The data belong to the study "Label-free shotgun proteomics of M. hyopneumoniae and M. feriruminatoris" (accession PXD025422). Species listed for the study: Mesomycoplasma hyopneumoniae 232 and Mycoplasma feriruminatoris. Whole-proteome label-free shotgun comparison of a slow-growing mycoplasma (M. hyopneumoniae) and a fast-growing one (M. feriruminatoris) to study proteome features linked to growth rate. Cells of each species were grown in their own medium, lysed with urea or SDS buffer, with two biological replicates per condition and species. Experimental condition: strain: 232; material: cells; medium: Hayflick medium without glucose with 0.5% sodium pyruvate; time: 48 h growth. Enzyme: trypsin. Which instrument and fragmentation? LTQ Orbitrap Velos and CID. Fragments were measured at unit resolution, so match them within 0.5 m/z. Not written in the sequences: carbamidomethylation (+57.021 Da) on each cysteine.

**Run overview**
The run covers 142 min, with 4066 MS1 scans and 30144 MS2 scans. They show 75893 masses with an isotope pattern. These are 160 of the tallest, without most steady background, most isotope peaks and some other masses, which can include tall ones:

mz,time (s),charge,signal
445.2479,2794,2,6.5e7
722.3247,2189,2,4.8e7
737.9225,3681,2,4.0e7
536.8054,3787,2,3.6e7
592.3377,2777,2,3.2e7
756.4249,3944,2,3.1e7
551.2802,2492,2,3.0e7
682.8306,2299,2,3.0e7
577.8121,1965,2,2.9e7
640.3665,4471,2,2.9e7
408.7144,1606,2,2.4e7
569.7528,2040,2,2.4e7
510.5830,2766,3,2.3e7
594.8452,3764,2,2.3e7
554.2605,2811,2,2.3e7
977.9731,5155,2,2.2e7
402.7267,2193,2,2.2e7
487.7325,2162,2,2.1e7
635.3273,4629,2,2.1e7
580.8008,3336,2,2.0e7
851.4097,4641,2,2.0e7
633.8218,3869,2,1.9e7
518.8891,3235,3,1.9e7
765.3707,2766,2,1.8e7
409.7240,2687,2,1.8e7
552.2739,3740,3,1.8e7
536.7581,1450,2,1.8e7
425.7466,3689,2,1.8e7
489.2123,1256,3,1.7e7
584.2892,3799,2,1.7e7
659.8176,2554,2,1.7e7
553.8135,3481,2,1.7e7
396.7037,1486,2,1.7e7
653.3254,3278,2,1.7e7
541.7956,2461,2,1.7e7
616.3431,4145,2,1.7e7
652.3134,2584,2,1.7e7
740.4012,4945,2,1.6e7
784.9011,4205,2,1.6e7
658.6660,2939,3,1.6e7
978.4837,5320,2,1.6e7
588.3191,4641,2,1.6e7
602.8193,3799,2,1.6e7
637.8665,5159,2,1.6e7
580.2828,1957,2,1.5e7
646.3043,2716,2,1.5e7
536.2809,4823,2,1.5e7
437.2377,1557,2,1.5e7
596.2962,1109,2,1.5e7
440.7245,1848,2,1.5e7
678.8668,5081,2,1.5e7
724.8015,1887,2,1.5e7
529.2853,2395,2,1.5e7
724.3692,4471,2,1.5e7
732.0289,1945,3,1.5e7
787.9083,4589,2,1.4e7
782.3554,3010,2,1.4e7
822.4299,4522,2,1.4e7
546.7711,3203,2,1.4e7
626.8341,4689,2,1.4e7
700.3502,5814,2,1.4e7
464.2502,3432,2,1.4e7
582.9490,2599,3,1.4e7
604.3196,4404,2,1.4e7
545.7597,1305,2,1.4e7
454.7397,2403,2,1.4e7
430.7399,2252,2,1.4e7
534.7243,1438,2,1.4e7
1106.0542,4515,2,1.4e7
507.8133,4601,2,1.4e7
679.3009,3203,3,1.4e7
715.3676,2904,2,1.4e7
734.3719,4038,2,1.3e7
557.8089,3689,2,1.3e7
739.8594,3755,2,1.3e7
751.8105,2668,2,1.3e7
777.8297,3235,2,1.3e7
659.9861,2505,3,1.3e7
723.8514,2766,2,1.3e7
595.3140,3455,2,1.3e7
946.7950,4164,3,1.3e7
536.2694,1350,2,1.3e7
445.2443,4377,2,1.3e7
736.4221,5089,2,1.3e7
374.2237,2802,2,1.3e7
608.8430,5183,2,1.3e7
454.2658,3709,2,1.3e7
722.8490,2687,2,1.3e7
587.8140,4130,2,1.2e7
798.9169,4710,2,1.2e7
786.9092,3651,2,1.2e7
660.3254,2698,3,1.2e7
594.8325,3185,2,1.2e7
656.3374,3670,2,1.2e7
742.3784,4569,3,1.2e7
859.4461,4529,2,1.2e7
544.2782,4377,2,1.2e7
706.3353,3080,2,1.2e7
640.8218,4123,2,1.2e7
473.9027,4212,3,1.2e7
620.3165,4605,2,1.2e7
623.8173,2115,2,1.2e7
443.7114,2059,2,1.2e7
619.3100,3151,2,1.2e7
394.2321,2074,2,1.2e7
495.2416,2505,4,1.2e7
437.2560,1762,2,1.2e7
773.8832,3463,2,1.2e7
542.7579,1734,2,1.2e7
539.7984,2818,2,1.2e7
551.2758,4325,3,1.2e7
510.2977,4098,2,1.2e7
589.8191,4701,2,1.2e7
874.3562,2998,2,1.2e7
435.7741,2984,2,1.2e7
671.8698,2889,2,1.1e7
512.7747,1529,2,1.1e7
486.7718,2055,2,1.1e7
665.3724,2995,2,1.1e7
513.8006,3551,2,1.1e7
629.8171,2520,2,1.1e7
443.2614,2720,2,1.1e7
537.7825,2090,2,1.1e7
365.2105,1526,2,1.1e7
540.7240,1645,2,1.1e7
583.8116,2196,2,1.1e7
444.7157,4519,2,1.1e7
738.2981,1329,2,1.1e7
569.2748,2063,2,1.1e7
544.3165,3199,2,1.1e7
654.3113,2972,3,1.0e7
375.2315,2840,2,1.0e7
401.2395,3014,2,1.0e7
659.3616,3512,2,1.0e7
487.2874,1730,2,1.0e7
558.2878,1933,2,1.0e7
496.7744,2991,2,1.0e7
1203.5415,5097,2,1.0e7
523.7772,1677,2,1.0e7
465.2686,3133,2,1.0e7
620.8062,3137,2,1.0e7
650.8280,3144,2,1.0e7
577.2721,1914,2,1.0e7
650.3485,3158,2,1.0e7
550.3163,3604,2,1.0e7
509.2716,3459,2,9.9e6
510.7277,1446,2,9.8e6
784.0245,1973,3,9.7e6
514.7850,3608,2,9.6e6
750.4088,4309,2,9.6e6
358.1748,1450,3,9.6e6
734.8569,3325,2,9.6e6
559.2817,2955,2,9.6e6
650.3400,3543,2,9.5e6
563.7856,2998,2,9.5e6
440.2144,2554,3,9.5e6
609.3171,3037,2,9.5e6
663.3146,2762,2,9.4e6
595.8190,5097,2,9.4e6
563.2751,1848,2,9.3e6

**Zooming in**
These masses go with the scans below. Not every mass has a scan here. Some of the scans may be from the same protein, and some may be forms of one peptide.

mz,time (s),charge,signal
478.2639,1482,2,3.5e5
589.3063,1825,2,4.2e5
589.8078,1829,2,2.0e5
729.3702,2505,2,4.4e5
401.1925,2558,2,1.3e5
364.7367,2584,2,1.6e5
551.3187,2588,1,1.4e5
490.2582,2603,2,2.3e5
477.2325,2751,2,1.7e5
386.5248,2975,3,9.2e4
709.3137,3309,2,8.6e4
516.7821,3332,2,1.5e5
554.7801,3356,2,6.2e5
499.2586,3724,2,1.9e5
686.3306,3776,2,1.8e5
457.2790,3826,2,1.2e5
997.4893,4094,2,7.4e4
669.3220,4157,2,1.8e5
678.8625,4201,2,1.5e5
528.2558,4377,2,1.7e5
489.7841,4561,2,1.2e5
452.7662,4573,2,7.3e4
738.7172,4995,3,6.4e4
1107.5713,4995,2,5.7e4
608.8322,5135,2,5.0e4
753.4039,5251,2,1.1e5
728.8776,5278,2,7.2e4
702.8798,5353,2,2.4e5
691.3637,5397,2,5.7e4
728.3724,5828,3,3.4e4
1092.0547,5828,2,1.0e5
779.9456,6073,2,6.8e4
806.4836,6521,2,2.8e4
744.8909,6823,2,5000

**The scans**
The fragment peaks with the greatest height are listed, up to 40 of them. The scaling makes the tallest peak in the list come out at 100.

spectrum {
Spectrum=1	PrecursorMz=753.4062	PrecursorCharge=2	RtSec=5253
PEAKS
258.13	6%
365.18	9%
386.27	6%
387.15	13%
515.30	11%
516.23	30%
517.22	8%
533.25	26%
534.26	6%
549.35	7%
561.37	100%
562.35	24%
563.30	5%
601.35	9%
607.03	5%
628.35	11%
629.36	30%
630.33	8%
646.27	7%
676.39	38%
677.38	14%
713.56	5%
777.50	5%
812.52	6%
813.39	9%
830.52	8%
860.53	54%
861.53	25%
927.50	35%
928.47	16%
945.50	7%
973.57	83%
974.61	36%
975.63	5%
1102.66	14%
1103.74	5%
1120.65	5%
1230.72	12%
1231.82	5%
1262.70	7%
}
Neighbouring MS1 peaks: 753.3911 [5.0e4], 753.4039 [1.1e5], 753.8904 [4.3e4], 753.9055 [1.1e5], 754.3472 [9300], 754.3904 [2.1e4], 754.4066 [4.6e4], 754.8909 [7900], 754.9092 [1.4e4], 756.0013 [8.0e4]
ID: QFQELLADPVFAK
Confidence in the match: very strong, 99%
Protein: ABC3 transporter permease C-terminal domain-containing protein (mhp452, Q600K3, Mesomycoplasma hyopneumoniae)
Fragment matches:
  365.18 y3
  561.37 y5
  676.39 y6
  860.53 y8
  973.57 y9
  1102.66 y10
  1230.72 y11
  533.25 b4
  646.27 b5
  830.52 b7
  945.50 b8
  607.03 y11-H2O++
  258.13 b2-H2O
  386.27 b3-H2O
  387.15 b3-NH3
  515.30 b4-H2O
  516.23 b4-NH3
  628.35 b5-H2O
  629.36 b5-NH3
  812.52 b7-H2O
  813.39 b7-NH3
  927.50 b8-H2O
  517.22 b4-NH3 iso1
  534.26 b4 iso1
  562.35 y5 iso1
  630.33 b5-NH3 iso1
  677.38 y6 iso1
  861.53 y8 iso1
  974.61 y9 iso1
  1103.74 y10 iso1
  1231.82 y11 iso1

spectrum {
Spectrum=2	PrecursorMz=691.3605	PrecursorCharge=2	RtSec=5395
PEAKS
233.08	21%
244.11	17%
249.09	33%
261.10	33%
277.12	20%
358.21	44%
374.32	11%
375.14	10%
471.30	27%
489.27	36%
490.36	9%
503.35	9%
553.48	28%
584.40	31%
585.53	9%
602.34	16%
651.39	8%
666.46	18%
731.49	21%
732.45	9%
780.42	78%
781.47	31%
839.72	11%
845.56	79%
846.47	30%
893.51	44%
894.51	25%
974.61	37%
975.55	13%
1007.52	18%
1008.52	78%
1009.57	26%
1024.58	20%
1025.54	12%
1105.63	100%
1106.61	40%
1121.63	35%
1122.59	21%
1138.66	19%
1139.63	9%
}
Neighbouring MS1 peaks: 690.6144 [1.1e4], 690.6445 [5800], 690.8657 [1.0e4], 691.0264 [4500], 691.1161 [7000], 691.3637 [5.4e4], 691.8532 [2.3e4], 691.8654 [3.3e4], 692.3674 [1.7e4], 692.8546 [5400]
ID: YIMENFLLNPK
Confidence in the match: very strong, 99%
Protein: ABC3 transporter permease C-terminal domain-containing protein (mhp452, Q600K3, Mesomycoplasma hyopneumoniae)
Fragment matches:
  244.11 y2
  358.21 y3
  471.30 y4
  584.40 y5
  731.49 y6
  845.56 y7
  974.61 y8
  1105.63 y9
  553.48 y9++
  277.12 b2
  651.39 b5
  1024.58 b8
  1138.66 b9
  780.42 b6-H2O
  893.51 b7-H2O
  1007.52 b8-NH3
  249.09 a2
  585.53 y5 iso1
  732.45 y6 iso1
  781.47 b6-H2O iso1
  846.47 y7 iso1
  894.51 b7-H2O iso1
  975.55 y8 iso1
  1025.54 b8 iso1
  1106.61 y9 iso1
  1139.63 b9 iso1

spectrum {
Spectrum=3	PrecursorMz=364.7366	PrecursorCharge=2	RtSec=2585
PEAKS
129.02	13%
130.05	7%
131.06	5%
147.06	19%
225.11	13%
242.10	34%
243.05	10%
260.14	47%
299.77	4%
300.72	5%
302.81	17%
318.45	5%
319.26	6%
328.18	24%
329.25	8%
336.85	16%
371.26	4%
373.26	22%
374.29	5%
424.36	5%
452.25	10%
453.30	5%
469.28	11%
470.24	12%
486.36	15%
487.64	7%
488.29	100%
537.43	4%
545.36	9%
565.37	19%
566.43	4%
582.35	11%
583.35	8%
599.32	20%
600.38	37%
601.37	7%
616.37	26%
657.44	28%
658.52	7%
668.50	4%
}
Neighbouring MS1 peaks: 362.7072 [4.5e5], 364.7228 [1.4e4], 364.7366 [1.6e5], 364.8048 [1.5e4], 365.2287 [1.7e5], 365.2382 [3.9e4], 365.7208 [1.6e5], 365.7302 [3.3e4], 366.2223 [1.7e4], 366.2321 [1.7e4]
ID: AGNILLK
Confidence in the match: very strong, 99%
Protein: ABC3 transporter permease C-terminal domain-containing protein (mhp452, Q600K3, Mesomycoplasma hyopneumoniae)
Fragment matches:
  147.06 y1
  260.14 y2
  373.26 y3
  486.36 y4
  600.38 y5
  300.72 y5++
  657.44 y6
  129.02 b2
  243.05 b3
  469.28 b5
  582.35 b6
  242.10 y2-H2O
  225.11 b3-H2O
  452.25 b5-NH3
  565.37 b6-NH3
  328.18 a4
  374.29 y3 iso1
  566.43 b6-NH3 iso1
  601.37 y5 iso1
  658.52 y6 iso1

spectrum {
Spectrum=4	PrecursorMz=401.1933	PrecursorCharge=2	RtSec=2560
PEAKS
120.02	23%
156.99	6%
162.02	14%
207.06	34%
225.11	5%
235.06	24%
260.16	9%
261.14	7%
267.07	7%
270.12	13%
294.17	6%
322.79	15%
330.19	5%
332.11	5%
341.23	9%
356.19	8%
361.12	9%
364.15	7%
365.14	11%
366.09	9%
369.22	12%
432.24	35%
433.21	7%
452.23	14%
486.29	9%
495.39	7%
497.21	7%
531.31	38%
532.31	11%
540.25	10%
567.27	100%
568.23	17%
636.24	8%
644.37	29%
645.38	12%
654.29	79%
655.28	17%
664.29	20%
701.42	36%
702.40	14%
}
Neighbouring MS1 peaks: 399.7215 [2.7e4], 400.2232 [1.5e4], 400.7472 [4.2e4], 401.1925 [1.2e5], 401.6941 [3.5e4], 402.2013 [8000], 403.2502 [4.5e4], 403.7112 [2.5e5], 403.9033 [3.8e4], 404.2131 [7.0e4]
ID: FSDSAFK
Confidence in the match: very strong, 99%
Protein: ABC3 transporter permease C-terminal domain-containing protein (mhp452, Q600K3, Mesomycoplasma hyopneumoniae)
Fragment matches:
  294.17 y2
  365.14 y3
  452.23 y4
  567.27 y5
  654.29 y6
  235.06 b2
  655.28 b6
  636.24 y6-H2O
  332.11 b3-H2O
  207.06 a2
  568.23 y5 iso1

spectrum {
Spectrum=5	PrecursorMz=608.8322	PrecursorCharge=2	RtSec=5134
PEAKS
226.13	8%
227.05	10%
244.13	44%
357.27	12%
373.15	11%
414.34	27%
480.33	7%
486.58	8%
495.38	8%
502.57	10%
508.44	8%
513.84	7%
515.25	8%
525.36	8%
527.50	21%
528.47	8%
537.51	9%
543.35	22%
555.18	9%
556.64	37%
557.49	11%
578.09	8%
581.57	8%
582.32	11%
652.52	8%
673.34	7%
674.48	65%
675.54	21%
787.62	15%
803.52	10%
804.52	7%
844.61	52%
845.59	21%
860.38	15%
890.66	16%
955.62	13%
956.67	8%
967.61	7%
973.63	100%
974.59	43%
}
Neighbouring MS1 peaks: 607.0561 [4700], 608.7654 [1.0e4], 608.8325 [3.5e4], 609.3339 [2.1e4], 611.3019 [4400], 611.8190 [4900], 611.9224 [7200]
ID: DQEGLFLGLPK
Confidence in the match: very strong, 99%
Protein: ABC3 transporter permease C-terminal domain-containing protein (mhp452, Q600K3, Mesomycoplasma hyopneumoniae)
Fragment matches:
  357.27 y3
  414.34 y4
  527.50 y5
  674.48 y6
  787.62 y7
  844.61 y8
  973.63 y9
  373.15 b3
  543.35 b5
  803.52 b7
  860.38 b8
  226.13 b2-H2O
  227.05 b2-NH3
  525.36 b5-H2O
  673.34 b6-NH3
  244.13 b2 or y2
  955.62 y9-H2O or b9-H2O
  528.47 y5 iso1
  675.54 y6 iso1
  845.59 y8 iso1
  974.59 y9 iso1

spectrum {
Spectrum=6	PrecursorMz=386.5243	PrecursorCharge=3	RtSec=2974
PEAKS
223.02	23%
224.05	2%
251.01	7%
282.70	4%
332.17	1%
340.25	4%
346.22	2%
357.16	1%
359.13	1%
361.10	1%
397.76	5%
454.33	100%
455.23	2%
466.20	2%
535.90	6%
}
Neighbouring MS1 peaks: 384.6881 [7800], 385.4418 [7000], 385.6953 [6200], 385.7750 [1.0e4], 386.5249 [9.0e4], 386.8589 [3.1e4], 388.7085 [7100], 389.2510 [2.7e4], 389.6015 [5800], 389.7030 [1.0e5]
ID: SYIDDFNRK
Confidence in the match: strong, 95%
Protein: ABC3 transporter permease C-terminal domain-containing protein (mhp452, Q600K3, Mesomycoplasma hyopneumoniae)
Fragment matches:
  282.70 y4++
  340.25 y5++
  397.76 y6++
  454.33 y7++
  535.90 y8++
  251.01 b2
  346.22 b3-H2O
  223.02 a2

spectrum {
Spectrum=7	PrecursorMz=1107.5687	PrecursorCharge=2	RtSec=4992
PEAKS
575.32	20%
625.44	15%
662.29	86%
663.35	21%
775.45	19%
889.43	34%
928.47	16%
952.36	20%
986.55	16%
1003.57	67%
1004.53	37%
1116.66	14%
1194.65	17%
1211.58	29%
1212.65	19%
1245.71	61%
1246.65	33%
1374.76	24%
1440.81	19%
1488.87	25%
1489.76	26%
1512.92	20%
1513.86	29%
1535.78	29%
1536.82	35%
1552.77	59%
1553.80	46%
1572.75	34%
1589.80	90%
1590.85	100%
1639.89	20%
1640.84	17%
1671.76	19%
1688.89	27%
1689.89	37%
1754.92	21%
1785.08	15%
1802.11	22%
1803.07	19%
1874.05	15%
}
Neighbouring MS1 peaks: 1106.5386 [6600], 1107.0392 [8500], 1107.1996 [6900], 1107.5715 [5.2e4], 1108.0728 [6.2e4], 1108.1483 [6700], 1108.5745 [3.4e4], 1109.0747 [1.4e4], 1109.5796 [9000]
ID: NNLALVTNEELNNISNSNIK
Confidence in the match: very strong, 99%
Protein: ABC3 transporter permease C-terminal domain-containing protein (mhp452, Q600K3, Mesomycoplasma hyopneumoniae)
Fragment matches:
  575.32 y5
  662.29 y6
  775.45 y7
  889.43 y8
  1003.57 y9
  1116.66 y10
  1245.71 y11
  1374.76 y12
  1488.87 y13
  1589.80 y14
  1688.89 y15
  1802.11 y16
  625.44 b6
  1211.58 b11
  1552.77 b14
  1639.89 b15
  986.55 y9-NH3
  1671.76 y15-NH3
  1785.08 y16-NH3
  952.36 b9-NH3
  1194.65 b11-NH3
  1535.78 b14-NH3
  663.35 y6 iso1
  1004.53 y9 iso1
  1212.65 b11 iso1
  1246.65 y11 iso1
  1489.76 y13 iso1
  1553.80 b14 iso1
  1590.85 y14 iso1
  1640.84 b15 iso1
  1803.07 y16 iso1

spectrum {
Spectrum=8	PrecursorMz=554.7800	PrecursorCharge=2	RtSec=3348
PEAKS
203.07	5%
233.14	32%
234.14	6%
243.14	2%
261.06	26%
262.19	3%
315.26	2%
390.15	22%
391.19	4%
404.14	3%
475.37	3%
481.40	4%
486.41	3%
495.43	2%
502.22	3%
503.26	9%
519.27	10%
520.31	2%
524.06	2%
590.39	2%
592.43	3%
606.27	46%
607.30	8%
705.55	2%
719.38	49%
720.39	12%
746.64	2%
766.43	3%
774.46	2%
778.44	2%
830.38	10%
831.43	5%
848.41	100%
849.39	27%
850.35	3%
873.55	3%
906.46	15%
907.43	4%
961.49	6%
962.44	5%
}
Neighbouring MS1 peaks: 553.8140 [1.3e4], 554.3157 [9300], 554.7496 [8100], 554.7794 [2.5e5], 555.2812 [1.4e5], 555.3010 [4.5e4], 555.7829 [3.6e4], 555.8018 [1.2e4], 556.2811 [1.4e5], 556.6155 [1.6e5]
ID: FLELSDQEK
Confidence in the match: very strong, 99%
Protein: ABC3 transporter permease C-terminal domain-containing protein (mhp452, Q600K3, Mesomycoplasma hyopneumoniae)
Fragment matches:
  404.14 y3
  519.27 y4
  606.27 y5
  719.38 y6
  848.41 y7
  961.49 y8
  481.40 y8++
  261.06 b2
  390.15 b3
  503.26 b4
  590.39 b5
  962.44 b8
  502.22 y4-NH3
  830.38 y7-H2O
  243.14 b2-H2O
  233.14 a2
  475.37 a4
  391.19 b3 iso1
  520.31 y4 iso1
  607.30 y5 iso1
  720.39 y6 iso1
  849.39 y7 iso1

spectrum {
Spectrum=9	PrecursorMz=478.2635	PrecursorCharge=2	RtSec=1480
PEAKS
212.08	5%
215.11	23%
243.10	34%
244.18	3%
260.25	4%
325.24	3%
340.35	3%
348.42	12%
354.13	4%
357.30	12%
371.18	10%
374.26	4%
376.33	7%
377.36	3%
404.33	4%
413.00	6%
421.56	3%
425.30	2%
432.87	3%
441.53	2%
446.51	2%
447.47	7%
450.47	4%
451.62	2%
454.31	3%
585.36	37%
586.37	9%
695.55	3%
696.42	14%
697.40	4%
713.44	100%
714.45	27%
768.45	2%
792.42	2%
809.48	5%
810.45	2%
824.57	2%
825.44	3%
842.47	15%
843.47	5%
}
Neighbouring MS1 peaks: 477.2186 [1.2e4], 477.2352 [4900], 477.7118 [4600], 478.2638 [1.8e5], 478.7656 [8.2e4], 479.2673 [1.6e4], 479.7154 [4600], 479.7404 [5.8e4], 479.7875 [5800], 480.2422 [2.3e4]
ID: IEQNPNLK
Confidence in the match: very strong, 99%
Protein: ABC3 transporter permease C-terminal domain-containing protein (mhp452, Q600K3, Mesomycoplasma hyopneumoniae)
Fragment matches:
  260.25 y2
  374.26 y3
  585.36 y5
  713.44 y6
  842.47 y7
  243.10 b2
  371.18 b3
  809.48 b7
  454.31 y4-NH3
  825.44 y7-NH3
  354.13 b3-NH3
  792.42 b7-NH3
  215.11 a2
  357.30 y6++ or y3-NH3
  696.42 b6 or y6-NH3
  586.37 y5 iso1
  714.45 y6 iso1
  810.45 b7 iso1
  843.47 y7 iso1

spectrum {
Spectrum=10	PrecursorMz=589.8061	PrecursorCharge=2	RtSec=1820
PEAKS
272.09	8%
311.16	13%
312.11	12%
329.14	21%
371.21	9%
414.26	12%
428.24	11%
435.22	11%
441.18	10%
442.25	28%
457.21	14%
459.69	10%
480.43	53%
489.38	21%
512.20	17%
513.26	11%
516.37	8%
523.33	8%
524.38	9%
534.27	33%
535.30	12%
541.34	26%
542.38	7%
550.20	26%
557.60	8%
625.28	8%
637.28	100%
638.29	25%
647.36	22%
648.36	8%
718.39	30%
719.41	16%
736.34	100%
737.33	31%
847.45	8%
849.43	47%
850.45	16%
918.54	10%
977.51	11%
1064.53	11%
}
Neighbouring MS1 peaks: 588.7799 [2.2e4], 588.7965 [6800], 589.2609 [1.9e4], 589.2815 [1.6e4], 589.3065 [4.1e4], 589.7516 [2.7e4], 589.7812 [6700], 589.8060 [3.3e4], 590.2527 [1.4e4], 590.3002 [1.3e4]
ID: ISQIVSDSSNK selected as M+1
Confidence in the match: very strong, 99%
Protein: ABC3 transporter permease C-terminal domain-containing protein (mhp452, Q600K3, Mesomycoplasma hyopneumoniae)
Fragment matches:
  435.22 y4
  550.20 y5
  637.28 y6
  736.34 y7
  849.43 y8
  977.51 y9
  489.38 y9++
  1064.53 y10
  329.14 b3
  442.25 b4
  541.34 b5
  480.43 y9-H2O++
  311.16 b3-H2O
  523.33 b5-H2O
  414.26 a4
  542.38 b5 iso1
  638.29 y6 iso1
  737.33 y7 iso1
  850.45 y8 iso1

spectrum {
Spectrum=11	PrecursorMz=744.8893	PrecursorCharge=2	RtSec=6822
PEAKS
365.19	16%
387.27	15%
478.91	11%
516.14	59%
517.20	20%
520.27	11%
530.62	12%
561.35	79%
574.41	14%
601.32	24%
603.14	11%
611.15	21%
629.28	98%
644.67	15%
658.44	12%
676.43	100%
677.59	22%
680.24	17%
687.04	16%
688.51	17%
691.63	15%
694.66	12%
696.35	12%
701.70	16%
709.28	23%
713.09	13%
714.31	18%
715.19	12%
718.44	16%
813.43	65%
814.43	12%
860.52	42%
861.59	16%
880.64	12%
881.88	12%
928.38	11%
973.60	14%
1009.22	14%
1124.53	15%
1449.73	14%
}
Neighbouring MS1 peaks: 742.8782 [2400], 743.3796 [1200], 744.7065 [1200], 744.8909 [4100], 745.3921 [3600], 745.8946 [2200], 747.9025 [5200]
Relative to scan 1, this peptide measures about 17.03 Da lighter. The peaks in common include scan 1's y3, y5, y6, y8 and y9. Shifted by that mass: that scan's b4 to 516.14, b5 to 629.28, b7 to 813.43, b8 to 928.38.
ID: [Gln->pyro-Glu]-QFQELLADPVFAK
Confidence in the match: very strong, 99%
Protein: ABC3 transporter permease C-terminal domain-containing protein (mhp452, Q600K3, Mesomycoplasma hyopneumoniae)
Fragment matches:
  365.19 y3
  561.35 y5
  676.43 y6
  860.52 y8
  973.60 y9
  387.27 b3
  516.14 b4
  629.28 b5
  813.43 b7
  928.38 b8
  1124.53 b10
  658.44 y6-H2O
  601.32 a5
  517.20 b4 iso1
  677.59 y6 iso1
  814.43 b7 iso1
  861.59 y8 iso1

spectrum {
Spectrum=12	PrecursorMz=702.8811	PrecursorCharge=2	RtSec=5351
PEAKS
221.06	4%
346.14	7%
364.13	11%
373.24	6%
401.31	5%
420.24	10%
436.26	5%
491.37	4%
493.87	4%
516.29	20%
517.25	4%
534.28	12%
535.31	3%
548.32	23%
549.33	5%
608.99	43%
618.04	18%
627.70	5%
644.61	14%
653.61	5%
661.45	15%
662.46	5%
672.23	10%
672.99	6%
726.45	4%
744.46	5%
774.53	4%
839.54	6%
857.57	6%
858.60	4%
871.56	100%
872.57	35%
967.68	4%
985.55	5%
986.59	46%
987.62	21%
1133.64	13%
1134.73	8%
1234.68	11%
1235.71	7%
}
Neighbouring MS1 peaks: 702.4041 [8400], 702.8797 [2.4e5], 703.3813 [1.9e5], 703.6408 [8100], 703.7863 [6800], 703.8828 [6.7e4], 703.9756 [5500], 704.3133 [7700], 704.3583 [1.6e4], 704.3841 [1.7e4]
ID: VATFDPILGASWK
Confidence in the match: very strong, 99%
Protein: ABC3 transporter permease C-terminal domain-containing protein (mhp452, Q600K3, Mesomycoplasma hyopneumoniae)
Fragment matches:
  420.24 y3
  491.37 y4
  548.32 y5
  661.45 y6
  774.53 y7
  871.56 y8
  436.26 y8++
  986.59 y9
  493.87 y9++
  1133.64 y10
  1234.68 y11
  618.04 y11++
  653.61 y12++
  534.28 b5
  744.46 b7
  857.57 b8
  985.55 b10
  608.99 y11-H2O++
  644.61 y12-H2O++
  401.31 b4-H2O
  516.29 b5-H2O
  726.45 b7-H2O
  839.54 b8-H2O
  967.68 b10-H2O
  535.31 b5 iso1
  549.33 y5 iso1
  662.46 y6 iso1
  858.60 b8 iso1
  872.57 y8 iso1
  987.62 y9 iso1
  1134.73 y10 iso1
  1235.71 y11 iso1

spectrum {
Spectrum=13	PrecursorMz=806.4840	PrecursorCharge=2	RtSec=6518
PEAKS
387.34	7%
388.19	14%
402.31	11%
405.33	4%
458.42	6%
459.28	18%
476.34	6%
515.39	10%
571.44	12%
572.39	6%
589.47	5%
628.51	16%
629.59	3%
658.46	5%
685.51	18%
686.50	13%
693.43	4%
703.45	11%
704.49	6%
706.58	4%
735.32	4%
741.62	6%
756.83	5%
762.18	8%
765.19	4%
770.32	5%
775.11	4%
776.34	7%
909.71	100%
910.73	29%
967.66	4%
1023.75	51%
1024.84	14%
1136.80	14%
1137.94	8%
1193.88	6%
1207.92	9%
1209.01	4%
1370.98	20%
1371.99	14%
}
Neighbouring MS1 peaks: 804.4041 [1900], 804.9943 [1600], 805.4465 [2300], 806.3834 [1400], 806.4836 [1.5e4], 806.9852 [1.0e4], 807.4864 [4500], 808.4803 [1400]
ID: QIYALNPALLLGGIR
Confidence in the match: very strong, 99%
Protein: ABC3 transporter permease C-terminal domain-containing protein (mhp452, Q600K3, Mesomycoplasma hyopneumoniae)
Fragment matches:
  402.31 y4
  515.39 y5
  628.51 y6
  741.62 y7
  909.71 y9
  1023.75 y10
  1136.80 y11
  1207.92 y12
  1370.98 y13
  405.33 b3
  476.34 b4
  589.47 b5
  703.45 b6
  387.34 b3-H2O
  388.19 b3-NH3
  458.42 b4-H2O
  459.28 b4-NH3
  571.44 b5-H2O
  685.51 b6-H2O
  967.66 b9-NH3
  1193.88 b11-NH3
  629.59 y6 iso1
  704.49 b6 iso1
  910.73 y9 iso1
  1024.84 y10 iso1
  1137.94 y11 iso1
  1209.01 y12 iso1
  1371.99 y13 iso1

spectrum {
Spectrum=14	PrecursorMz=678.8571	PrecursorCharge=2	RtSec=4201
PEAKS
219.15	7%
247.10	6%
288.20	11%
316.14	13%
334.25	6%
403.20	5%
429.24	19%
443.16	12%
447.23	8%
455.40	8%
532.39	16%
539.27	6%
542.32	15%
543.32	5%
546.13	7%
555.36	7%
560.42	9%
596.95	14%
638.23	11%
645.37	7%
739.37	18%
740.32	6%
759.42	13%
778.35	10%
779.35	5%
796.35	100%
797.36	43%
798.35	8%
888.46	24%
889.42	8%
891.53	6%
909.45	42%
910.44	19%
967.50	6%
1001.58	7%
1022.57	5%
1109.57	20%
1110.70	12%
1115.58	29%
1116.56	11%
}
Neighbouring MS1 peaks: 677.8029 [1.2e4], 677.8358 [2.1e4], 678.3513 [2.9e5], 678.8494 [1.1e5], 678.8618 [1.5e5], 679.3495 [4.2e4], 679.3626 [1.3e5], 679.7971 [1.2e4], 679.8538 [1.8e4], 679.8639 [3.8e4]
ID: IQNLENLEDIR
Confidence in the match: strong, 90%
Not ruled out: FVSIIGTDQYGR selected as M+1 (very weak, 5%)
Protein: ABC3 transporter permease C-terminal domain-containing protein (mhp452, Q600K3, Mesomycoplasma hyopneumoniae)
Fragment matches, assuming the first:
  288.20 y2
  403.20 y3
  532.39 y4
  645.37 y5
  759.42 y6
  888.46 y7
  1001.58 y8
  1115.58 y9
  889.42 y7 iso1
  1116.56 y9 iso1

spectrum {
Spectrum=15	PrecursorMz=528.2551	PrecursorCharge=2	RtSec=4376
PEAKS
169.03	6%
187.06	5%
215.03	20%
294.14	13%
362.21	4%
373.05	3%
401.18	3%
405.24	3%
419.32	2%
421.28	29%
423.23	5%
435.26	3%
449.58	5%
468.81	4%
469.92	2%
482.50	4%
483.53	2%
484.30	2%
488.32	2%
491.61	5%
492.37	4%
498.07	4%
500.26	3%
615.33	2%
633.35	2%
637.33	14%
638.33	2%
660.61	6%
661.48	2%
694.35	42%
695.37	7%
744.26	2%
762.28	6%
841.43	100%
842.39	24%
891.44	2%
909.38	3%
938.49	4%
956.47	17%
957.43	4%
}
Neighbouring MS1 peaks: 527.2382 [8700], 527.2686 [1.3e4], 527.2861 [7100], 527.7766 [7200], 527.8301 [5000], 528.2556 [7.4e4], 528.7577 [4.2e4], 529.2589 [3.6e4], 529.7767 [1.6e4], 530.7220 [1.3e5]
ID: VDFGDVEFK
Confidence in the match: very strong, 99%
Protein: ABC3 transporter permease C-terminal domain-containing protein (mhp452, Q600K3, Mesomycoplasma hyopneumoniae)
Fragment matches:
  294.14 y2
  423.23 y3
  637.33 y5
  694.35 y6
  841.43 y7
  421.28 y7++
  956.47 y8
  215.03 b2
  362.21 b3
  419.32 b4
  633.35 b6
  762.28 b7
  909.38 b8
  405.24 y3-H2O
  938.49 y8-H2O
  401.18 b4-H2O
  615.33 b6-H2O
  744.26 b7-H2O
  891.44 b8-H2O
  187.06 a2
  638.33 y5 iso1
  695.37 y6 iso1
  842.39 y7 iso1
  957.43 y8 iso1

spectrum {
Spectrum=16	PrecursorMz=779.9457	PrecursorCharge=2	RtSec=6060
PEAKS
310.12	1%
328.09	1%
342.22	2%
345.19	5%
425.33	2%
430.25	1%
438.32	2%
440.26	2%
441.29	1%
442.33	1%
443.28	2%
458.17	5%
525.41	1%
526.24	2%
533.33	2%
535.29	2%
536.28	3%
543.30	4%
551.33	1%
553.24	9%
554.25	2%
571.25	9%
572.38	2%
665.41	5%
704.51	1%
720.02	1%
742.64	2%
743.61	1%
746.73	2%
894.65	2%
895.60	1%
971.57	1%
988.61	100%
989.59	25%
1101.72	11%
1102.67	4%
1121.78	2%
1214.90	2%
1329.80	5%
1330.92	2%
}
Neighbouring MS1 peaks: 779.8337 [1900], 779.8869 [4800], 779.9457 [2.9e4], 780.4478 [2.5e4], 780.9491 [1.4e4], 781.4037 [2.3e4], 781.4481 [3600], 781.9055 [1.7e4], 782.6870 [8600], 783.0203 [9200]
ID: TQDLLPLLNIYQK
Confidence in the match: very strong, 99%
Protein: ABC3 transporter permease C-terminal domain-containing protein (mhp452, Q600K3, Mesomycoplasma hyopneumoniae)
Fragment matches:
  438.32 y3
  551.33 y4
  665.41 y5
  988.61 y8
  1101.72 y9
  1329.80 y11
  345.19 b3
  458.17 b4
  571.25 b5
  894.65 b8
  553.24 b5-H2O
  543.30 a5
  572.38 b5 iso1
  895.60 b8 iso1
  989.59 y8 iso1
  1102.67 y9 iso1
  1330.92 y11 iso1

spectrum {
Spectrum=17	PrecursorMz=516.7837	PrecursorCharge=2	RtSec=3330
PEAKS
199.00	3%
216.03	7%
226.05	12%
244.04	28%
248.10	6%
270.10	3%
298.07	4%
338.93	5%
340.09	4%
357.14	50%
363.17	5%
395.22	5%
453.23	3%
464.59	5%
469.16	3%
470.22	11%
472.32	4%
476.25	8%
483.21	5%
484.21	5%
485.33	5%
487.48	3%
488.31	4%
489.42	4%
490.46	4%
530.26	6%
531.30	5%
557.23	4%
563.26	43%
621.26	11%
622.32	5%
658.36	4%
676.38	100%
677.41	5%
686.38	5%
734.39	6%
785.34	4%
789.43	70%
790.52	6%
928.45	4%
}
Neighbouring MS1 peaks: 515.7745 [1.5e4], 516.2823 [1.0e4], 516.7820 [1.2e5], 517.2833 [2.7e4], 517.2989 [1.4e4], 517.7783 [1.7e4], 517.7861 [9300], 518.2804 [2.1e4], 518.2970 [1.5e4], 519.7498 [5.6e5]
ID: NEIISLDTK
Confidence in the match: very strong, 99%
Protein: ABC3 transporter permease C-terminal domain-containing protein (mhp452, Q600K3, Mesomycoplasma hyopneumoniae)
Fragment matches:
  248.10 y2
  363.17 y3
  476.25 y4
  563.26 y5
  676.38 y6
  789.43 y7
  395.22 y7++
  244.04 b2
  357.14 b3
  470.22 b4
  557.23 b5
  785.34 b7
  658.36 y6-H2O
  226.05 b2-H2O
  453.23 b4-NH3
  216.03 a2
  677.41 y6 iso1
  790.52 y7 iso1

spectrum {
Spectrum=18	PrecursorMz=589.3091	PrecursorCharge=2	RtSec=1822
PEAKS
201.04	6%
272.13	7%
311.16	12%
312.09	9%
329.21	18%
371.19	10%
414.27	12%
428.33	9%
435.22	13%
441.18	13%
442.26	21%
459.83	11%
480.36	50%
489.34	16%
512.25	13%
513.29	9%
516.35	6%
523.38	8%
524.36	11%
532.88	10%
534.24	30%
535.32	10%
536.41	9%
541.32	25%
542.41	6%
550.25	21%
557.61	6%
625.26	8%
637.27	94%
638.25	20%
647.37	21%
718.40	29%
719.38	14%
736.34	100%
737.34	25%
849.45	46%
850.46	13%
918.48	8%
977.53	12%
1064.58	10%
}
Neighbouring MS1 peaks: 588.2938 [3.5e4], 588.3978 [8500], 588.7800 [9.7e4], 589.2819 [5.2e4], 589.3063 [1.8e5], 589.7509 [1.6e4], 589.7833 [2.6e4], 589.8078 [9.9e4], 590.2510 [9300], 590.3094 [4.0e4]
ID: ISQIVSDSSNK
Confidence in the match: very strong, 99%
Protein: ABC3 transporter permease C-terminal domain-containing protein (mhp452, Q600K3, Mesomycoplasma hyopneumoniae)
Fragment matches:
  435.22 y4
  550.25 y5
  637.27 y6
  736.34 y7
  849.45 y8
  977.53 y9
  489.34 y9++
  1064.58 y10
  532.88 y10++
  201.04 b2
  329.21 b3
  442.26 b4
  541.32 b5
  718.40 y7-H2O
  480.36 y9-H2O++
  311.16 b3-H2O
  523.38 b5-H2O
  414.27 a4
  542.41 b5 iso1
  638.25 y6 iso1
  719.38 y7-H2O iso1
  737.34 y7 iso1
  850.46 y8 iso1

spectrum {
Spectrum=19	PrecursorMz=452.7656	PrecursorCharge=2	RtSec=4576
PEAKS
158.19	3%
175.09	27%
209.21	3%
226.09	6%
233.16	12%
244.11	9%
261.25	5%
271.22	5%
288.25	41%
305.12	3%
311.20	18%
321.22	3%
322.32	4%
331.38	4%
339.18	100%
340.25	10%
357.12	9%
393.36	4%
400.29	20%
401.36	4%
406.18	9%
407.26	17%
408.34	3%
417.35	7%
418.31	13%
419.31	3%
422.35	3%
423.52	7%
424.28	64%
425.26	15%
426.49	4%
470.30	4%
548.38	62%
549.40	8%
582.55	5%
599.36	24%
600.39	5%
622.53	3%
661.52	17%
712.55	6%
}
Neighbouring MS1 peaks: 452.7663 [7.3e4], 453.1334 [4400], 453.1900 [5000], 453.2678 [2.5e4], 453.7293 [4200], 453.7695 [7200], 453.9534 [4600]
ID: ENLIFLR
Confidence in the match: strong, 90%
Protein: ABC3 transporter permease C-terminal domain-containing protein (mhp452, Q600K3, Mesomycoplasma hyopneumoniae)
Fragment matches:
  175.09 y1
  288.25 y2
  548.38 y4
  661.52 y5
  331.38 y5++
  244.11 b2
  357.12 b3
  470.30 b4
  158.19 y1-NH3
  271.22 y2-NH3
  417.35 y3-H2O
  418.31 y3-NH3
  226.09 b2-H2O
  339.18 b3-H2O
  599.36 b5-H2O
  712.55 b6-H2O
  419.31 y3-NH3 iso1
  549.40 y4 iso1

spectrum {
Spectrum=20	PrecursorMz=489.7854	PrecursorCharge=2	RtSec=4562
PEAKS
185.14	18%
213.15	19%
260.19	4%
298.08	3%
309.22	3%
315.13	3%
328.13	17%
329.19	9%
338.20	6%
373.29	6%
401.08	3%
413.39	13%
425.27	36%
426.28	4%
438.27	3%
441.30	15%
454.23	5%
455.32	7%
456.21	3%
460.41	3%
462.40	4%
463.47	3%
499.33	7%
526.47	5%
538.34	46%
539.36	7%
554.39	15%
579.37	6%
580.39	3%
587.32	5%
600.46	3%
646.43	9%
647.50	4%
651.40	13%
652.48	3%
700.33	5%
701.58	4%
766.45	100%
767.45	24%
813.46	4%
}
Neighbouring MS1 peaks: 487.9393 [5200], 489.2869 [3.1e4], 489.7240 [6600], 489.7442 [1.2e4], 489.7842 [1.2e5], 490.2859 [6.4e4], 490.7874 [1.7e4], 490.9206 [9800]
ID: LVDILSYR
Confidence in the match: very strong, 99%
Protein: ABC3 transporter permease C-terminal domain-containing protein (mhp452, Q600K3, Mesomycoplasma hyopneumoniae)
Fragment matches:
  338.20 y2
  425.27 y3
  538.34 y4
  651.40 y5
  766.45 y6
  213.15 b2
  328.13 b3
  441.30 b4
  554.39 b5
  185.14 a2
  413.39 a4
  426.28 y3 iso1
  539.36 y4 iso1
  652.48 y5 iso1
  767.45 y6 iso1

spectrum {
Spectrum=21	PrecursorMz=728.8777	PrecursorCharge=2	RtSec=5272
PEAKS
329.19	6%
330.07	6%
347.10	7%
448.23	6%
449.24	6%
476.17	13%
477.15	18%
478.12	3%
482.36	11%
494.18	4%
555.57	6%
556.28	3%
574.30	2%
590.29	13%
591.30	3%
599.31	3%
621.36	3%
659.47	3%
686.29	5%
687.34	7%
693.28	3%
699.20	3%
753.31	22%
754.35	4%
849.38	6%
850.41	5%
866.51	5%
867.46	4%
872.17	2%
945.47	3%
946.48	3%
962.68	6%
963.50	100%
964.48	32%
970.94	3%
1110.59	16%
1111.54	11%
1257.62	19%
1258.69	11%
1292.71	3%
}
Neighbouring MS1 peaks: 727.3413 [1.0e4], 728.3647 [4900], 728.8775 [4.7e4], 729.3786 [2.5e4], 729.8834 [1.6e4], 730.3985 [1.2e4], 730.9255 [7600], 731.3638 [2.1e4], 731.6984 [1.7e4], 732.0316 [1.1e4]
ID: QAFFPIYITNDK
Confidence in the match: very strong, 99%
Protein: ABC3 transporter permease C-terminal domain-containing protein (mhp452, Q600K3, Mesomycoplasma hyopneumoniae)
Fragment matches:
  590.29 y5
  753.31 y6
  866.51 y7
  963.50 y8
  482.36 y8++
  1110.59 y9
  1257.62 y10
  347.10 b3
  494.18 b4
  591.30 b5
  867.46 b7
  945.47 y8-H2O
  946.48 y8-NH3
  329.19 b3-H2O
  476.17 b4-H2O
  574.30 b5-NH3
  686.29 b6-H2O
  687.34 b6-NH3
  1292.71 b11-H2O
  477.15 b4-NH3 or y4
  754.35 y6 iso1
  964.48 y8 iso1
  1111.54 y9 iso1
  1258.69 y10 iso1

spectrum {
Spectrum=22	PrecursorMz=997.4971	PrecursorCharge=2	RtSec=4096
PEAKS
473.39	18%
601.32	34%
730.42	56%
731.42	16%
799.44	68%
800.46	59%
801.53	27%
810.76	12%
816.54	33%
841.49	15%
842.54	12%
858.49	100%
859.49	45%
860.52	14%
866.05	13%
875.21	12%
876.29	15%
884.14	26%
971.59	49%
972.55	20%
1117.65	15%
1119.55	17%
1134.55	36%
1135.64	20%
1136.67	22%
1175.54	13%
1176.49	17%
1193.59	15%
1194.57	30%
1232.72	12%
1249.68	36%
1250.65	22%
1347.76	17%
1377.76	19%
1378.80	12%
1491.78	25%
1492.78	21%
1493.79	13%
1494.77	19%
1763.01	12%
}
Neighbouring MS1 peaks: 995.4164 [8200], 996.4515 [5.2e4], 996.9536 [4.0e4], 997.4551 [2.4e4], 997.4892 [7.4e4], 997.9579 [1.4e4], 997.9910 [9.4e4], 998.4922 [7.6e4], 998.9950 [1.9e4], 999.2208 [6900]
ID: INFQNQDYIQEQQIGR
Confidence in the match: strong, 90%
Protein: ABC3 transporter permease C-terminal domain-containing protein (mhp452, Q600K3, Mesomycoplasma hyopneumoniae)
Fragment matches:
  473.39 y4
  601.32 y5
  730.42 y6
  858.49 y7
  971.59 y8
  1134.55 y9
  1249.68 y10
  1377.76 y11
  1491.78 y12
  810.76 y13++
  884.14 y14++
  1136.67 b9
  1763.01 b14
  841.49 y7-NH3
  1117.65 y9-NH3
  1232.72 y10-NH3
  875.21 y14-H2O++
  1119.55 b9-NH3
  731.42 y6 iso1
  859.49 y7 iso1
  972.55 y8 iso1
  1135.64 y9 iso1
  1250.65 y10 iso1
  1378.80 y11 iso1
  1492.78 y12 iso1

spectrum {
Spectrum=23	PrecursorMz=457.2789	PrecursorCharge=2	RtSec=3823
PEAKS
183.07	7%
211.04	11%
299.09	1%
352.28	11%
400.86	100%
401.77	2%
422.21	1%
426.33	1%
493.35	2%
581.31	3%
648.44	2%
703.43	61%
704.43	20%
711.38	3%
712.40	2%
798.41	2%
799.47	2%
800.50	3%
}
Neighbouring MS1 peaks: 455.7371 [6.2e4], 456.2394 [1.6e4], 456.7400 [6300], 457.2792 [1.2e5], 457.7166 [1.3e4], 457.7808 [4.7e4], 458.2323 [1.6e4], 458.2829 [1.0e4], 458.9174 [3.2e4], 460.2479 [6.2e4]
ID: IPPIFQAK
Confidence in the match: moderate, 75%
Protein: ABC3 transporter permease C-terminal domain-containing protein (mhp452, Q600K3, Mesomycoplasma hyopneumoniae), if the peptide is right
Fragment matches:
  493.35 y4
  703.43 y6
  352.28 y6++
  800.50 y7
  400.86 y7++
  211.04 b2
  183.07 a2
  704.43 y6 iso1

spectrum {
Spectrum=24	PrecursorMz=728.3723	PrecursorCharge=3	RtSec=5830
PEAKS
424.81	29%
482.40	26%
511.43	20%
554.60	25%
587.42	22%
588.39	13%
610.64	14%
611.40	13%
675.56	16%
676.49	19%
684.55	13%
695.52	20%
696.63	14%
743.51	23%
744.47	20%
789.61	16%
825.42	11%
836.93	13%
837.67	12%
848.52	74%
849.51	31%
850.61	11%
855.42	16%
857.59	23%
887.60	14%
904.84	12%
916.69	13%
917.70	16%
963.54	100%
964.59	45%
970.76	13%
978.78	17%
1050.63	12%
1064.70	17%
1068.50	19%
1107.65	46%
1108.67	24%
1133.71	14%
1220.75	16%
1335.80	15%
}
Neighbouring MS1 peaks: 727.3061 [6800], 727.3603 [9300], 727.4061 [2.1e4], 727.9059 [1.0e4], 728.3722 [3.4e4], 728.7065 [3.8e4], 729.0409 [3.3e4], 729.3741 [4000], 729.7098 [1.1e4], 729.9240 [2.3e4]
ID: IIANVFDNYGIDPNYVDLK
Confidence in the match: strong, 90%
Protein: ABC3 transporter permease C-terminal domain-containing protein (mhp452, Q600K3, Mesomycoplasma hyopneumoniae)
Fragment matches:
  848.52 y7
  424.81 y7++
  963.54 y8
  482.40 y8++
  1133.71 y10
  836.93 y14++
  511.43 b5
  887.60 b8
  1050.63 b9
  1107.65 b10
  554.60 b10++
  1220.75 b11
  1335.80 b12
  855.42 b15++
  849.51 y7 iso1
  964.59 y8 iso1
  1108.67 b10 iso1

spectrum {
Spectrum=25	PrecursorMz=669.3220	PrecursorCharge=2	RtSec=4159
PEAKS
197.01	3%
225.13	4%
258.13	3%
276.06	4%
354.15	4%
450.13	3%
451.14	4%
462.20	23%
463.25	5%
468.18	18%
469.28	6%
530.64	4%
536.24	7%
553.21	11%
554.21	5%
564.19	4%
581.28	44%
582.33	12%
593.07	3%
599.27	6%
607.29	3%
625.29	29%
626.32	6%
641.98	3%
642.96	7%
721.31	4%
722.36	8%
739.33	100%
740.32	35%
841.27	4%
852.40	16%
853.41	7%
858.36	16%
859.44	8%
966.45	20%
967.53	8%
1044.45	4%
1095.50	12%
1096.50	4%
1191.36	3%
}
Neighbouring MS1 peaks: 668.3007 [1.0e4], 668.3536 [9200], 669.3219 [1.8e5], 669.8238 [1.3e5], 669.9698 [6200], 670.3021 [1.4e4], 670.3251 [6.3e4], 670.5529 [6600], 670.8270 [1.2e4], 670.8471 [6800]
ID: ELENINYWEK
Confidence in the match: very strong, 99%
Protein: ABC3 transporter permease C-terminal domain-containing protein (mhp452, Q600K3, Mesomycoplasma hyopneumoniae)
Fragment matches:
  276.06 y2
  462.20 y3
  625.29 y4
  739.33 y5
  852.40 y6
  966.45 y7
  1095.50 y8
  599.27 b5
  258.13 y2-H2O
  607.29 y4-H2O
  721.31 y5-H2O
  722.36 y5-NH3
  225.13 b2-H2O
  354.15 b3-H2O
  468.18 b4-H2O
  581.28 b5-H2O
  858.36 b7-H2O
  1044.45 b8-H2O
  463.25 y3 iso1
  582.33 b5-H2O iso1
  626.32 y4 iso1
  740.32 y5 iso1
  853.41 y6 iso1
  967.53 y7 iso1
  1096.50 y8 iso1

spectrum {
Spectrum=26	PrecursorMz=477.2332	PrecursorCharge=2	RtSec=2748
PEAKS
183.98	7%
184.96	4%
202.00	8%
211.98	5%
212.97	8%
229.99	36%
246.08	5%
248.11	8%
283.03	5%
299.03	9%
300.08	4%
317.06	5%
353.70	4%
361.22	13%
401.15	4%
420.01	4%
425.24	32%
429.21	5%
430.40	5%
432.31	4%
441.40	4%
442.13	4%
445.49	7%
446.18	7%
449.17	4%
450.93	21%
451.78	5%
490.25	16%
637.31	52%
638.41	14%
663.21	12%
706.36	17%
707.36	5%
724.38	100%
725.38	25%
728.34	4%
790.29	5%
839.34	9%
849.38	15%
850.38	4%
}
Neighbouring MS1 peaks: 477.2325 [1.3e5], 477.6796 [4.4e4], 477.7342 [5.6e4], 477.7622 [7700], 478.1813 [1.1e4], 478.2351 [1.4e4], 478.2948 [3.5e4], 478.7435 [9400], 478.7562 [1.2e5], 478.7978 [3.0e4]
ID: NDSFELTK
Confidence in the match: very strong, 99%
Protein: ABC3 transporter permease C-terminal domain-containing protein (mhp452, Q600K3, Mesomycoplasma hyopneumoniae)
Fragment matches:
  248.11 y2
  361.22 y3
  490.25 y4
  637.31 y5
  724.38 y6
  839.34 y7
  229.99 b2
  317.06 b3
  211.98 b2-H2O
  212.97 b2-NH3
  299.03 b3-H2O
  446.18 b4-H2O
  790.29 b7-NH3
  202.00 a2
  706.36 b6 or y6-H2O
  638.41 y5 iso1
  725.38 y6 iso1

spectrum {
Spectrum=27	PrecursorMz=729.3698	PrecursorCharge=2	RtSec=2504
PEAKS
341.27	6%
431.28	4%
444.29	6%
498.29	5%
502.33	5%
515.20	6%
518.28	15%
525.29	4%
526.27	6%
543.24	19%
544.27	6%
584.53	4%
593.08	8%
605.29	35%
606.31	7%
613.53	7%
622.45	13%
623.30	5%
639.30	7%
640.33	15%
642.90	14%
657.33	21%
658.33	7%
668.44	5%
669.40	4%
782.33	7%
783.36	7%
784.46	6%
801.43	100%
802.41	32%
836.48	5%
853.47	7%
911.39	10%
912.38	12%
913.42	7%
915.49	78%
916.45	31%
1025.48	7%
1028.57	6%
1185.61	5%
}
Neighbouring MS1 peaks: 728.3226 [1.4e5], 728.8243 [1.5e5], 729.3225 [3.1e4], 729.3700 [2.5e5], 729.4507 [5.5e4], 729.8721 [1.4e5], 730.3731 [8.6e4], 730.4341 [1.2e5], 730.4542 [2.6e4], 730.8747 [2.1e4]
ID: VDTNINPVSSQQR
Confidence in the match: very strong, 99%
Protein: ABC3 transporter permease C-terminal domain-containing protein (mhp452, Q600K3, Mesomycoplasma hyopneumoniae)
Fragment matches:
  431.28 y3
  518.28 y4
  605.29 y5
  801.43 y7
  915.49 y8
  1028.57 y9
  622.45 y11++
  543.24 b5
  657.33 b6
  853.47 b8
  525.29 b5-H2O
  526.27 b5-NH3
  639.30 b6-H2O
  640.33 b6-NH3
  836.48 b8-NH3
  515.20 a5
  544.27 b5 iso1
  606.31 y5 iso1
  658.33 b6 iso1
  802.41 y7 iso1
  916.45 y8 iso1

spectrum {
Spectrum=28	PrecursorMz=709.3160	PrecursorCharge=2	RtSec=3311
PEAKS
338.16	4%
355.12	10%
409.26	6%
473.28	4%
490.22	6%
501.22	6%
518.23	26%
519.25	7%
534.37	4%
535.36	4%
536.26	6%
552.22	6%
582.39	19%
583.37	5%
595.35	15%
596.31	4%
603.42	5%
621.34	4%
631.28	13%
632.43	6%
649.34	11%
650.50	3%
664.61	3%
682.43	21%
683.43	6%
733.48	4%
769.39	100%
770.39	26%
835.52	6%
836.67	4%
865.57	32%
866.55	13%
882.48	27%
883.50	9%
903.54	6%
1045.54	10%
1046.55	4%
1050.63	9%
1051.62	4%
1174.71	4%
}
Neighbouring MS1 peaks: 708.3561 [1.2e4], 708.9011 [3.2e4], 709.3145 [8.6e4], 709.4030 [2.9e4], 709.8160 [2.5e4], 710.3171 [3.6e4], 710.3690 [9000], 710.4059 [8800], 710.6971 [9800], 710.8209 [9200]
ID: ENEYISSGEFSR
Confidence in the match: very strong, 99%
Protein: ABC3 transporter permease C-terminal domain-containing protein (mhp452, Q600K3, Mesomycoplasma hyopneumoniae)
Fragment matches:
  409.26 y3
  595.35 y5
  682.43 y6
  769.39 y7
  882.48 y8
  1045.54 y9
  1174.71 y10
  536.26 b4
  649.34 b5
  355.12 b3-H2O
  518.23 b4-H2O
  631.28 b5-H2O
  621.34 a5
  596.31 y5 iso1
  650.50 b5 iso1
  683.43 y6 iso1
  770.39 y7 iso1
  883.50 y8 iso1
  1046.55 y9 iso1

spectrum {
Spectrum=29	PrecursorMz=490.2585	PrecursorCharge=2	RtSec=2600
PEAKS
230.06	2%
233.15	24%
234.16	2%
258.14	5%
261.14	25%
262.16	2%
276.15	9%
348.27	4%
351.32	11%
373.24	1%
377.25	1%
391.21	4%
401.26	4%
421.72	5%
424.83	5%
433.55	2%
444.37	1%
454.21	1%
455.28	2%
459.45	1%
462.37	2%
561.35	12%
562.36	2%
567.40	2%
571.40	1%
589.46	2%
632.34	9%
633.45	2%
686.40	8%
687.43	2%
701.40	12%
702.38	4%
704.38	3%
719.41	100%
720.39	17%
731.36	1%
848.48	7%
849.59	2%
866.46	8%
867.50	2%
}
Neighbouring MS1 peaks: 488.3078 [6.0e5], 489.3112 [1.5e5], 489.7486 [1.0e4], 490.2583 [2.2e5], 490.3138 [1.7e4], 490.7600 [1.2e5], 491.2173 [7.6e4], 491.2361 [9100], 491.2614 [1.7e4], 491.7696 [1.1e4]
ID: IFSAAVDEK
Confidence in the match: very strong, 99%
Protein: ABC3 transporter permease C-terminal domain-containing protein (mhp452, Q600K3, Mesomycoplasma hyopneumoniae)
Fragment matches:
  276.15 y2
  391.21 y3
  561.35 y5
  632.34 y6
  719.41 y7
  866.46 y8
  261.14 b2
  348.27 b3
  704.38 b7
  258.14 y2-H2O
  701.40 y7-H2O
  351.32 y7-H2O++
  848.48 y8-H2O
  424.83 y8-H2O++
  401.26 b4-H2O
  686.40 b7-H2O
  233.15 a2
  562.36 y5 iso1
  633.45 y6 iso1
  687.43 b7-H2O iso1
  720.39 y7 iso1
  849.59 y8-H2O iso1
  867.50 y8 iso1

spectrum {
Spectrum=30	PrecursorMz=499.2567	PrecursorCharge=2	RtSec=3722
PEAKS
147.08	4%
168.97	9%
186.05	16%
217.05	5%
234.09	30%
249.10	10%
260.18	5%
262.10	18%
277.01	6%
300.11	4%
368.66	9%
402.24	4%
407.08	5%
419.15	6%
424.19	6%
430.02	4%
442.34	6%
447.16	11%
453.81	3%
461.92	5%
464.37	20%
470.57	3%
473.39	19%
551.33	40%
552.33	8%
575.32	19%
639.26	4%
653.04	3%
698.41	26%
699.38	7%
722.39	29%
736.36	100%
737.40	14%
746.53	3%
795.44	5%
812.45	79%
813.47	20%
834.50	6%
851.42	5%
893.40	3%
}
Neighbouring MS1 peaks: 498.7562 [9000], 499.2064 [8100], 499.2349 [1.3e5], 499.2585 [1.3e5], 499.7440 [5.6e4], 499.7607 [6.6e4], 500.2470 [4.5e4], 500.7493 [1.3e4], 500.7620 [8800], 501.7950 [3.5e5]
ID: GQNFSGFIK
Confidence in the match: very strong, 99%
Protein: ABC3 transporter permease C-terminal domain-containing protein (mhp452, Q600K3, Mesomycoplasma hyopneumoniae)
Fragment matches:
  147.08 y1
  260.18 y2
  464.37 y4
  551.33 y5
  698.41 y6
  812.45 y7
  186.05 b2
  300.11 b3
  447.16 b4
  851.42 b8
  795.44 y7-NH3
  168.97 b2-NH3
  834.50 b8-NH3
  419.15 a4
  552.33 y5 iso1
  699.38 y6 iso1
  813.47 y7 iso1

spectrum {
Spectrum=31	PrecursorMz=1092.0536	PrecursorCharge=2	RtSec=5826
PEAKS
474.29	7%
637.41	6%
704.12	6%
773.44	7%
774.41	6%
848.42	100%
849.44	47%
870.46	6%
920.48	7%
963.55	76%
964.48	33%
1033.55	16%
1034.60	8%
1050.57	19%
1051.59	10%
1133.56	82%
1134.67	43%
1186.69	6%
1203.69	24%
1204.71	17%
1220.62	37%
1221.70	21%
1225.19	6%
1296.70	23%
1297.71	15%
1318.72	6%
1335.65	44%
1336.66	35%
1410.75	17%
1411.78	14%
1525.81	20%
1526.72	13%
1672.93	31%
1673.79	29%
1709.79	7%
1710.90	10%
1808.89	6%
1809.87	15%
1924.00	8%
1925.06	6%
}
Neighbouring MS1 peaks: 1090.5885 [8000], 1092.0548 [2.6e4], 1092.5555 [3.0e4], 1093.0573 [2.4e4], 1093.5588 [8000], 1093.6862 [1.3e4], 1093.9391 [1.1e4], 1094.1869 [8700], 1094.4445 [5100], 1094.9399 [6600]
The same neutral mass as scan 24, in a different charge state and at about the same time. Recurring here: that scan's b9, b11, b12, y7, y8 and y10.
ID: IIANVFDNYGIDPNYVDLK
Confidence in the match: very strong, 99%
Protein: ABC3 transporter permease C-terminal domain-containing protein (mhp452, Q600K3, Mesomycoplasma hyopneumoniae)
Fragment matches:
  474.29 y4
  637.41 y5
  848.42 y7
  963.55 y8
  1133.56 y10
  1296.70 y11
  1410.75 y12
  1525.81 y13
  1672.93 y14
  773.44 b7
  1050.57 b9
  1220.62 b11
  1335.65 b12
  1709.79 b15
  1808.89 b16
  1924.00 b17
  870.46 b8-NH3
  1033.55 b9-NH3
  1203.69 b11-NH3
  1318.72 b12-NH3
  849.44 y7 iso1
  964.48 y8 iso1
  1034.60 b9-NH3 iso1
  1051.59 b9 iso1
  1134.67 y10 iso1
  1204.71 b11-NH3 iso1
  1221.70 b11 iso1
  1297.71 y11 iso1
  1336.66 b12 iso1
  1411.78 y12 iso1
  1526.72 y13 iso1
  1673.79 y14 iso1
  1925.06 b17 iso1

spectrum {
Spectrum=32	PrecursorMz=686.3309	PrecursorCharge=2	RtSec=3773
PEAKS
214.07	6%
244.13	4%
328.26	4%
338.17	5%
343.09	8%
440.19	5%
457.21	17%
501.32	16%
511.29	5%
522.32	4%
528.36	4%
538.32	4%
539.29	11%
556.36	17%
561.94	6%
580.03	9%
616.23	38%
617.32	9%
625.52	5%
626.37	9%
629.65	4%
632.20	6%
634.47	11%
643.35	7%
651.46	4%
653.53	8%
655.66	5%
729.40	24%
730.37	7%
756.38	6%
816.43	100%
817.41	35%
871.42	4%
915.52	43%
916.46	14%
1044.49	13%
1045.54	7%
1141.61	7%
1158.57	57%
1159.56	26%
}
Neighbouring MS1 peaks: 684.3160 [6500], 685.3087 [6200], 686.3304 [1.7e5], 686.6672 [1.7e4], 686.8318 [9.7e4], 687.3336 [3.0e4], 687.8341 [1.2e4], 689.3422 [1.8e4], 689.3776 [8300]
ID: NVNEVSLDYYR
Confidence in the match: very strong, 99%
Protein: ABC3 transporter permease C-terminal domain-containing protein (mhp452, Q600K3, Mesomycoplasma hyopneumoniae)
Fragment matches:
  338.17 y2
  501.32 y3
  616.23 y4
  729.40 y5
  816.43 y6
  915.52 y7
  1044.49 y8
  1158.57 y9
  580.03 y9++
  214.07 b2
  328.26 b3
  457.21 b4
  556.36 b5
  643.35 b6
  756.38 b7
  871.42 b8
  1141.61 y9-NH3
  440.19 b4-NH3
  538.32 b5-H2O
  539.29 b5-NH3
  626.37 b6-NH3
  528.36 a5
  617.32 y4 iso1
  730.37 y5 iso1
  817.41 y6 iso1
  916.46 y7 iso1
  1045.54 y8 iso1
  1159.56 y9 iso1

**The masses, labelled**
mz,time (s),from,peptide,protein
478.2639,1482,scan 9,IEQNPNLK,mhp452
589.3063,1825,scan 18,ISQIVSDSSNK,mhp452
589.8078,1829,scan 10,ISQIVSDSSNK selected as M+1,mhp452
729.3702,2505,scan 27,VDTNINPVSSQQR,mhp452
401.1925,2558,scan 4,FSDSAFK,mhp452
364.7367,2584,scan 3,AGNILLK,mhp452
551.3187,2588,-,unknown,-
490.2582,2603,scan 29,IFSAAVDEK,mhp452
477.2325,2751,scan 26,NDSFELTK,mhp452
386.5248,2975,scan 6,SYIDDFNRK,mhp452
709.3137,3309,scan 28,ENEYISSGEFSR,mhp452
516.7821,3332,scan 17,NEIISLDTK,mhp452
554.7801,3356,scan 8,FLELSDQEK,mhp452
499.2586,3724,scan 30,GQNFSGFIK,mhp452
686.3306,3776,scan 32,NVNEVSLDYYR,mhp452
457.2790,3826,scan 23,IPPIFQAK (uncertain),"mhp452, if the peptide is right"
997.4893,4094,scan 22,INFQNQDYIQEQQIGR,mhp452
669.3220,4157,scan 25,ELENINYWEK,mhp452
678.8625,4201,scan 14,IQNLENLEDIR,mhp452
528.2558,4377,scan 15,VDFGDVEFK,mhp452
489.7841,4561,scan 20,LVDILSYR,mhp452
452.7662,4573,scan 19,ENLIFLR,mhp452
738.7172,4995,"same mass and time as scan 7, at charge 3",NNLALVTNEELNNISNSNIK,mhp452
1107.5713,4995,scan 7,NNLALVTNEELNNISNSNIK,mhp452
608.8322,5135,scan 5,DQEGLFLGLPK,mhp452
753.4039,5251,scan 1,QFQELLADPVFAK,mhp452
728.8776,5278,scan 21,QAFFPIYITNDK,mhp452
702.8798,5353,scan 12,VATFDPILGASWK,mhp452
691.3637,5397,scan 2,YIMENFLLNPK,mhp452
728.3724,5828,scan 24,IIANVFDNYGIDPNYVDLK,mhp452
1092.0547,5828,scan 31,IIANVFDNYGIDPNYVDLK,mhp452
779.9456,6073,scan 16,TQDLLPLLNIYQK,mhp452
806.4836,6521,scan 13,QIYALNPALLLGGIR,mhp452
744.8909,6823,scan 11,[Gln->pyro-Glu]-QFQELLADPVFAK,mhp452

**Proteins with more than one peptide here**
- Scans 1, 2, 3, 4, 5, 6, 7, 8, 9, 10, 11, 12, 13, 14, 15, 16, 17, 18, 19, 20, 21, 22, 24, 25, 26, 27, 28, 29, 30, 31 and 32: 28 peptides of ABC3 transporter permease C-terminal domain-containing protein (mhp452, Q600K3, Mesomycoplasma hyopneumoniae). These scans cover residues 115-126, 138-157, 172-180, 213-225, 235-247, 334-342, 358-367, 415-434, 513-528, 567-594, 665-677, 779-786, 800-806, 845-859, 956-964, 1026-1032, 1043-1051, 1163-1170, 1188-1198, 1358-1368, 1388-1409, 1449-1466, 1537-1547 and 1573-1583 of its 2651 residues. Scan 23 may belong here too.